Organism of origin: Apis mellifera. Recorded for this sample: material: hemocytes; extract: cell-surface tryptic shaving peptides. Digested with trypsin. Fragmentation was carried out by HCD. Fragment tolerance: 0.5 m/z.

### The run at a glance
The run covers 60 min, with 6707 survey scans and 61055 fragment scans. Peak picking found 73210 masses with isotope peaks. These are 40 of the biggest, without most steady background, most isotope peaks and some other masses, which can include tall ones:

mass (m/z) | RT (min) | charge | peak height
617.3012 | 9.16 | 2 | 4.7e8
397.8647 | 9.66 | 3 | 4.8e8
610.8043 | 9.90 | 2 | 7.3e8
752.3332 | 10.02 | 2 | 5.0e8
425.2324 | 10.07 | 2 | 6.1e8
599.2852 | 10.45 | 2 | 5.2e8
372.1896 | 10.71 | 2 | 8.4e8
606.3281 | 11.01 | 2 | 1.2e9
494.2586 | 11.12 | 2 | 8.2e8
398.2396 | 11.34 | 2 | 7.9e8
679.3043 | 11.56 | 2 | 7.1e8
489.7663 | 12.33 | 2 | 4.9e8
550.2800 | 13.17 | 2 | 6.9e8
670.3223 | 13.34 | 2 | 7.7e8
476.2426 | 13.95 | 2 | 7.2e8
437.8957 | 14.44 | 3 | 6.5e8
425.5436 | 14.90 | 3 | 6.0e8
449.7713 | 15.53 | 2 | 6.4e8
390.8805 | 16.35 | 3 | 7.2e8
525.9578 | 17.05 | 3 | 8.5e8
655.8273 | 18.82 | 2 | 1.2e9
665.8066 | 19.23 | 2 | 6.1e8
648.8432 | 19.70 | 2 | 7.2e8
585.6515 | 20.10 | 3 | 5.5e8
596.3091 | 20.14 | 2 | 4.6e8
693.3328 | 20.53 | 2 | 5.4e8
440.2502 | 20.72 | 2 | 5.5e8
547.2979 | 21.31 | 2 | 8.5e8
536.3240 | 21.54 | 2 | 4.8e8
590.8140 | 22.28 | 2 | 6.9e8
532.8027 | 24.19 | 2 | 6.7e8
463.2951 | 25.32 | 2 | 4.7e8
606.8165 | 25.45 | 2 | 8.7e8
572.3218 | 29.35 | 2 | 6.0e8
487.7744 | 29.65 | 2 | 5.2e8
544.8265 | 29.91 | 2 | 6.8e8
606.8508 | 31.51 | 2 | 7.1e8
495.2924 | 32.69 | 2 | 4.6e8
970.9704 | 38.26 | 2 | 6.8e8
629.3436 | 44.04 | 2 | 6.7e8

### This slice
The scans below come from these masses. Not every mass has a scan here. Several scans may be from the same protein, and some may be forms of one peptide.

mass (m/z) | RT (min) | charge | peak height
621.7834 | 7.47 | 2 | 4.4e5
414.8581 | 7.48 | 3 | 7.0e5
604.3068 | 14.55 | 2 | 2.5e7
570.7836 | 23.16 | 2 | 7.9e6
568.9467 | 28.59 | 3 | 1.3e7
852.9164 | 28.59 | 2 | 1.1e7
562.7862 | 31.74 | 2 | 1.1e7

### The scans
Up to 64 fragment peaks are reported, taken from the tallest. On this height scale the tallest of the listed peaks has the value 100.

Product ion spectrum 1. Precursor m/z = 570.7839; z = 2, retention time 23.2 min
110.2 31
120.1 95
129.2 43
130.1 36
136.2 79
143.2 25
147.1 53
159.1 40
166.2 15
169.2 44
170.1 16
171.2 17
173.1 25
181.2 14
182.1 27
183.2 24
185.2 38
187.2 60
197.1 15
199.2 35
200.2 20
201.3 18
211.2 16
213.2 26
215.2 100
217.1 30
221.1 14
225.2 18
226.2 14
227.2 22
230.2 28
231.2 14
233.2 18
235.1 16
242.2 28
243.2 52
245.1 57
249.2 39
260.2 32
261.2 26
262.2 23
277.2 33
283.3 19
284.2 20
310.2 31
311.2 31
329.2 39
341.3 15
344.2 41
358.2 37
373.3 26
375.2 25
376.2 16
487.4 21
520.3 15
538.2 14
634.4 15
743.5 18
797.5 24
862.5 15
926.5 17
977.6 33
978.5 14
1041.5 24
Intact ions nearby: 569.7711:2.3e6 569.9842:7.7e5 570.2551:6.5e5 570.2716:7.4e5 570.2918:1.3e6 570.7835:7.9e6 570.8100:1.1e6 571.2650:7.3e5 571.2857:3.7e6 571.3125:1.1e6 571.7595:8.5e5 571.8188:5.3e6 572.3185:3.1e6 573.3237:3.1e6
Explained peaks: 147.1 y(1) +K, 260.2 y(2) +L, 373.3 y(3) +L, 487.4 y(4) +N, 634.4 y(5) +M[Oxidation], 797.5 y(6) +Y, 926.5 y(7) +E, 1041.5 y(8) +D, 215.2 b(2) +VD, 344.2 b(3) +E, 129.2 y(1)-H2O, 242.2 y(2)-H2O, 197.1 b(2)-H2O, 187.2 a(2), 136.2 immonium Y
Proposed sequence: VDEYM[Oxidation]NLLK, 99%
Source protein: Alpha-2-macroglobulin receptor-associated protein (411533, A0A7M7R552)

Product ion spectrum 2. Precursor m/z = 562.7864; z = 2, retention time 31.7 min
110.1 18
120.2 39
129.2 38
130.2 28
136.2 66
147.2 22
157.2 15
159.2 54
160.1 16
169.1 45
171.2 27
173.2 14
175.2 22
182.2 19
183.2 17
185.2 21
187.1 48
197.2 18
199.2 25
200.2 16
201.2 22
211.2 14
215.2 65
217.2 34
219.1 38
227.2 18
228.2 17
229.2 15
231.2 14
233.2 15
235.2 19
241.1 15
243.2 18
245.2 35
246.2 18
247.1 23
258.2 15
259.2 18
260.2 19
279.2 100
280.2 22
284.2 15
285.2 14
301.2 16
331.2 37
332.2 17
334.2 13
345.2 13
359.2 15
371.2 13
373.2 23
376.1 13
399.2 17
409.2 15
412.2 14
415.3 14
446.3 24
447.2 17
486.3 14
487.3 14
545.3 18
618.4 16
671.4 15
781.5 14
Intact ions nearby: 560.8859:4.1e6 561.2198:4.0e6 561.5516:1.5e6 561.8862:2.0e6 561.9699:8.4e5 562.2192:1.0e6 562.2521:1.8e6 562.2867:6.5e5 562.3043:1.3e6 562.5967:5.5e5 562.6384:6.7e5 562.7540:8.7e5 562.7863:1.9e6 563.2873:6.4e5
Compared with scan 1, the neutral mass is about 16.00 Da lighter. The peaks in common include that scan's b(2), y(1), y(2) and y(4). Shifted by that mass: that scan's y(5) to 618.4, y(6) to 781.5.
Explained peaks: 147.2 y(1) +K, 260.2 y(2) +L, 487.3 y(4) +NL, 618.4 y(5) +M, 781.5 y(6) +Y, 215.2 b(2) +VD, 129.2 y(1)-H2O, 243.2 y(2)-NH3, 197.2 b(2)-H2O, 187.1 a(2), 136.2 immonium Y
Proposed sequence: VDEYMNLLK, 99%
Source protein: Alpha-2-macroglobulin receptor-associated protein (411533, A0A7M7R552)

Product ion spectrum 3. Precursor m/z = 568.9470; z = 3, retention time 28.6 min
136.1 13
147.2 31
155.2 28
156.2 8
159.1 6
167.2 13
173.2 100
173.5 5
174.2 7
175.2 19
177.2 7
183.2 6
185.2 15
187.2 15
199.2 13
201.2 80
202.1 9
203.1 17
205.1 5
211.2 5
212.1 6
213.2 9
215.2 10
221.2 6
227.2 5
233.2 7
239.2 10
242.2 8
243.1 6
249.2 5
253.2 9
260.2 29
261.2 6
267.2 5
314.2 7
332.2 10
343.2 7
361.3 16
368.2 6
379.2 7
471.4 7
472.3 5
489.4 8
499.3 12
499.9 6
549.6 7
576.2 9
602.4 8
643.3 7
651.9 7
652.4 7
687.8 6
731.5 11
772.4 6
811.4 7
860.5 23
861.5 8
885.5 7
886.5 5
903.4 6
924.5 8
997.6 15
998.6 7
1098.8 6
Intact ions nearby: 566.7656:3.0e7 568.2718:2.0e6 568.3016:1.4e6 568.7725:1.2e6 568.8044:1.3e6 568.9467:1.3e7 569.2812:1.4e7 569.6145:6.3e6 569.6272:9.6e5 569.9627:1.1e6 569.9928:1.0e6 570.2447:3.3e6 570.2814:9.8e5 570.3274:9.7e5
Explained peaks: 147.2 y(1) +K, 260.2 y(2) +L, 361.3 y(3) +T, 489.4 y(4) +Q, 602.4 y(5) +L, 731.5 y(6) +E, 860.5 y(7) +E, 997.6 y(8) +H, 499.3 y(8)(2+), 651.9 y(11)(2+) +GFT, 201.2 b(2) +AE, 332.2 b(3) +M, 242.2 y(2)-H2O, 343.2 y(3)-H2O, 471.4 y(4)-H2O, 183.2 b(2)-H2O, 314.2 b(3)-H2O, 173.2 a(2), 861.5 y(7) M+1, 998.6 y(8) M+1
Proposed sequence: AEMAGFTHEELQTLK, 99%
Source protein: Alpha-2-macroglobulin receptor-associated protein (411533, A0A7M7R552)

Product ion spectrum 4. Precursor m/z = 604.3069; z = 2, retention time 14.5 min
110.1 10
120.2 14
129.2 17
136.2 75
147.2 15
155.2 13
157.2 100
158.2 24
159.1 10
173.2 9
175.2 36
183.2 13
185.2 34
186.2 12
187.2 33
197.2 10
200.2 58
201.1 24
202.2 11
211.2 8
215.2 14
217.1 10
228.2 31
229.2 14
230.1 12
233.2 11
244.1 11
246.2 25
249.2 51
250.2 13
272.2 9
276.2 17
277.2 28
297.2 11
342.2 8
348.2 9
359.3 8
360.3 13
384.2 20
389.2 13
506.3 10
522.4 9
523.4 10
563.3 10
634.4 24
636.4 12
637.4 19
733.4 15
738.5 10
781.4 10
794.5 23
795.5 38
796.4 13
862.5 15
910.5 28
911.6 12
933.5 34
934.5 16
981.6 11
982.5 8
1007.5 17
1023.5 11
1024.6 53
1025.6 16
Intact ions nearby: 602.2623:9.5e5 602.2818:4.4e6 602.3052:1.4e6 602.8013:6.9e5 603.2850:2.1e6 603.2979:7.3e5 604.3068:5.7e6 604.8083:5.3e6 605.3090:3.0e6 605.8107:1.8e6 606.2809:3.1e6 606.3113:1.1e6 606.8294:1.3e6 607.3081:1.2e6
Explained peaks: 175.2 y(1) +R, 246.2 y(2) +A, 359.3 y(3) +I, 522.4 y(4) +Y, 636.4 y(5) +N, 794.5 y(7) +GT, 1023.5 y(9) +ND, 185.2 b(2) +AL, 228.2 y(2)-H2O, 342.2 y(3)-NH3, 157.2 a(2), 136.2 immonium Y
Proposed sequence: ALNDGTNYIAR, 99%
Source protein: Alpha-2-macroglobulin receptor-associated protein (411533, A0A7M7R552)

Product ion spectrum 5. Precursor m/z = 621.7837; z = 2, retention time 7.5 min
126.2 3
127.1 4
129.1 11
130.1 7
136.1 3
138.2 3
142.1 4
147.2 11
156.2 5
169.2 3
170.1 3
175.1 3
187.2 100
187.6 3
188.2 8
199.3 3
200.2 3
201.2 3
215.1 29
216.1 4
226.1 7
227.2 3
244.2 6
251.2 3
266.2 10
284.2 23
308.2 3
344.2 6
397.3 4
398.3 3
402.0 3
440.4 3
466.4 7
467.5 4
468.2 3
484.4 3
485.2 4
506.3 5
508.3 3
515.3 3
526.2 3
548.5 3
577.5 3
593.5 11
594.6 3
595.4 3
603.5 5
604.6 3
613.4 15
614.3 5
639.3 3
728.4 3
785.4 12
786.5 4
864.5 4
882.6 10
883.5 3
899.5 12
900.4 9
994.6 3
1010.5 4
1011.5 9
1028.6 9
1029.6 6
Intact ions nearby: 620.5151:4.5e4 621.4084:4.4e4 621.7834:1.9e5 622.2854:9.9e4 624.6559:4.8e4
Explained peaks: 147.2 y(1) +K, 284.2 y(2) +H, 397.3 y(3) +I, 526.2 y(4) +E, 728.4 y(6) +DS, 785.4 y(7) +G, 899.5 y(8) +N, 1028.6 y(9) +E, 215.1 b(2) +DV, 344.2 b(3) +E, 515.3 b(5) +NG, 129.1 y(1)-H2O, 266.2 y(2)-H2O, 508.3 y(4)-H2O, 595.4 y(5)-H2O, 1010.5 y(9)-H2O, 1011.5 y(9)-NH3, 187.2 a(2), 786.5 y(7) M+1, 1029.6 y(9) M+1
Proposed sequence: DVENGDSEIHK, 99%
Source protein: Alpha-2-macroglobulin receptor-associated protein (411533, A0A7M7R552)

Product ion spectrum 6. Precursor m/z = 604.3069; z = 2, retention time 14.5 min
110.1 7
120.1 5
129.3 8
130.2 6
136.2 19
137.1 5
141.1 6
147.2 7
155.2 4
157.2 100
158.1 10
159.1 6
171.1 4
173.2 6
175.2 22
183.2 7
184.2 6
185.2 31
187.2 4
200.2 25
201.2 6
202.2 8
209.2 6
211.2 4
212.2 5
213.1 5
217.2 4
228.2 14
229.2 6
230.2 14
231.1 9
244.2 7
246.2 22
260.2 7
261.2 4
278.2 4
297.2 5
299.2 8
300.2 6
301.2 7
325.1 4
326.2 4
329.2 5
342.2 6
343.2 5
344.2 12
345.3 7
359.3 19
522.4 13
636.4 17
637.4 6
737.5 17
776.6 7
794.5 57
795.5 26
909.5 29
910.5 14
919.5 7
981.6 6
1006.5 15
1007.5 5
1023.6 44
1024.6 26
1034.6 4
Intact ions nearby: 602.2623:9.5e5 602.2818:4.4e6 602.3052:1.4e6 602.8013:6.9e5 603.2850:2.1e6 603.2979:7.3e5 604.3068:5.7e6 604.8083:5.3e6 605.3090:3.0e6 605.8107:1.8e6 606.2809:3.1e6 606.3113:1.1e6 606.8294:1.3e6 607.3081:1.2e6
Same precursor as scan 4 and at about the same time. Shared peaks include scan 4's b(2), y(1), y(2), y(3), y(4), y(5), y(7) and y(9).
Explained peaks: 175.2 y(1) +R, 246.2 y(2) +A, 359.3 y(3) +I, 522.4 y(4) +Y, 636.4 y(5) +N, 737.5 y(6) +T, 794.5 y(7) +G, 909.5 y(8) +D, 1023.6 y(9) +N, 185.2 b(2) +AL, 299.2 b(3) +N, 228.2 y(2)-H2O, 342.2 y(3)-NH3, 776.6 y(7)-H2O, 1006.5 y(9)-NH3, 157.2 a(2) or y(1)-H2O, 136.2 immonium Y, 637.4 y(5) M+1, 795.5 y(7) M+1, 910.5 y(8) M+1, 1007.5 y(9)-NH3 M+1, 1024.6 y(9) M+1
Proposed sequence: ALNDGTNYIAR, 99%
Source protein: Alpha-2-macroglobulin receptor-associated protein (411533, A0A7M7R552)

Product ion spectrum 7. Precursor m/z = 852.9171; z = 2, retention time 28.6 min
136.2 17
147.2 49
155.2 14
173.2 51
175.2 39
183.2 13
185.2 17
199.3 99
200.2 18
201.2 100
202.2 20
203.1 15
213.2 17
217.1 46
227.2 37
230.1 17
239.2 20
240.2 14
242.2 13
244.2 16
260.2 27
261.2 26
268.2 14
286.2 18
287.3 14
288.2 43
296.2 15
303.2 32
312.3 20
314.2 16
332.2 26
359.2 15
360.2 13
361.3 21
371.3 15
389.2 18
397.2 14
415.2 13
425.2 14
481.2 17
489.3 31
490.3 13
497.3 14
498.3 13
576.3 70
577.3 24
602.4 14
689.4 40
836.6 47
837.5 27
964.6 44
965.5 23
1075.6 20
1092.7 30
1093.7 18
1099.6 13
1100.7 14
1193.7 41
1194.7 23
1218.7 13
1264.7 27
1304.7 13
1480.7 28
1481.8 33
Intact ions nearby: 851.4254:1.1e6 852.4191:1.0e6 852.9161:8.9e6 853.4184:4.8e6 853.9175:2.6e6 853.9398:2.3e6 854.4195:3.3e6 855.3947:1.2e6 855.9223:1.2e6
Same neutral mass as scan 3, in a different charge state and at about the same time. Recurring here: that scan's b(2), b(3), y(1), y(2), y(3), y(4) and y(5).
Explained peaks: 147.2 y(1) +K, 260.2 y(2) +L, 361.3 y(3) +T, 489.3 y(4) +Q, 602.4 y(5) +L, 201.2 b(2) +AE, 332.2 b(3) +M, 242.2 y(2)-H2O, 183.2 b(2)-H2O, 314.2 b(3)-H2O, 173.2 a(2), 490.3 y(4) M+1
Proposed sequence: AEMAGFTHEELQTLK, 99%
Source protein: Alpha-2-macroglobulin receptor-associated protein (411533, A0A7M7R552)

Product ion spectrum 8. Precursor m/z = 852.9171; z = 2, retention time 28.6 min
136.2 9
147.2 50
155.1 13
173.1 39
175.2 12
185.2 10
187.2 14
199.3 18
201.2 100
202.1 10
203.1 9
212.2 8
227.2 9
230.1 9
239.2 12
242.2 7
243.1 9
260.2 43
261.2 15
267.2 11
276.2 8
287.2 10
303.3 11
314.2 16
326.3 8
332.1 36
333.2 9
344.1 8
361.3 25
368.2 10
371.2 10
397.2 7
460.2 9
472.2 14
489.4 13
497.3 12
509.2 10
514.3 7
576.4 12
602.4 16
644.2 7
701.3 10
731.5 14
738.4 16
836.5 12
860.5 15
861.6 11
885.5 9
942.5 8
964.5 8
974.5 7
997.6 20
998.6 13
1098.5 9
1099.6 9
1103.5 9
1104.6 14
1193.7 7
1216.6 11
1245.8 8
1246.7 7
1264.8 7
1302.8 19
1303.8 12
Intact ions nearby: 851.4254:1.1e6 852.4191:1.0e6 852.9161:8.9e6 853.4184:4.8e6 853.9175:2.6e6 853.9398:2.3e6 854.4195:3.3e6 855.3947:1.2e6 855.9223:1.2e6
The same precursor as scan 7 and at about the same time. Recurring here: scan 7's b(2), b(3), y(1), y(2), y(3), y(4) and y(5).
Explained peaks: 147.2 y(1) +K, 260.2 y(2) +L, 361.3 y(3) +T, 489.4 y(4) +Q, 602.4 y(5) +L, 731.5 y(6) +E, 860.5 y(7) +E, 997.6 y(8) +H, 1098.5 y(9) +T, 1245.8 y(10) +F, 1302.8 y(11) +G, 201.2 b(2) +AE, 332.1 b(3) +M, 460.2 b(5) +AG, 974.5 b(9), 1103.5 b(10) +E, 1216.6 b(11) +L, 242.2 y(2)-H2O, 243.1 y(2)-NH3, 472.2 y(4)-NH3, 314.2 b(3)-H2O, 173.1 a(2), 998.6 y(8) M+1, 1246.7 y(10) M+1, 1303.8 y(11) M+1
Proposed sequence: AEMAGFTHEELQTLK, 99%
Source protein: Alpha-2-macroglobulin receptor-associated protein (411533, A0A7M7R552)

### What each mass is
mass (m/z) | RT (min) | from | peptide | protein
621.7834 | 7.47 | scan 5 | DVENGDSEIHK | Alpha-2-macroglobulin receptor-associated protein (A0A7M7R552)
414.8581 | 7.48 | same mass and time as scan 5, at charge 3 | DVENGDSEIHK | Alpha-2-macroglobulin receptor-associated protein (A0A7M7R552)
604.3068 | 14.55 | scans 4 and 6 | ALNDGTNYIAR | Alpha-2-macroglobulin receptor-associated protein (A0A7M7R552)
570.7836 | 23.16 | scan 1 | VDEYM[Oxidation]NLLK | Alpha-2-macroglobulin receptor-associated protein (A0A7M7R552)
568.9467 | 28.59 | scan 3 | AEMAGFTHEELQTLK | Alpha-2-macroglobulin receptor-associated protein (A0A7M7R552)
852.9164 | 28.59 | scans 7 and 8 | AEMAGFTHEELQTLK | Alpha-2-macroglobulin receptor-associated protein (A0A7M7R552)
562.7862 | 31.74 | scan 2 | VDEYMNLLK | Alpha-2-macroglobulin receptor-associated protein (A0A7M7R552)

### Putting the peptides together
- Scans 1, 2, 3, 4, 5, 6, 7 and 8: 4 peptides of Alpha-2-macroglobulin receptor-associated protein (411533, A0A7M7R552). These scans cover residues 140-150, 165-179 and 189-208 of its 365 residues.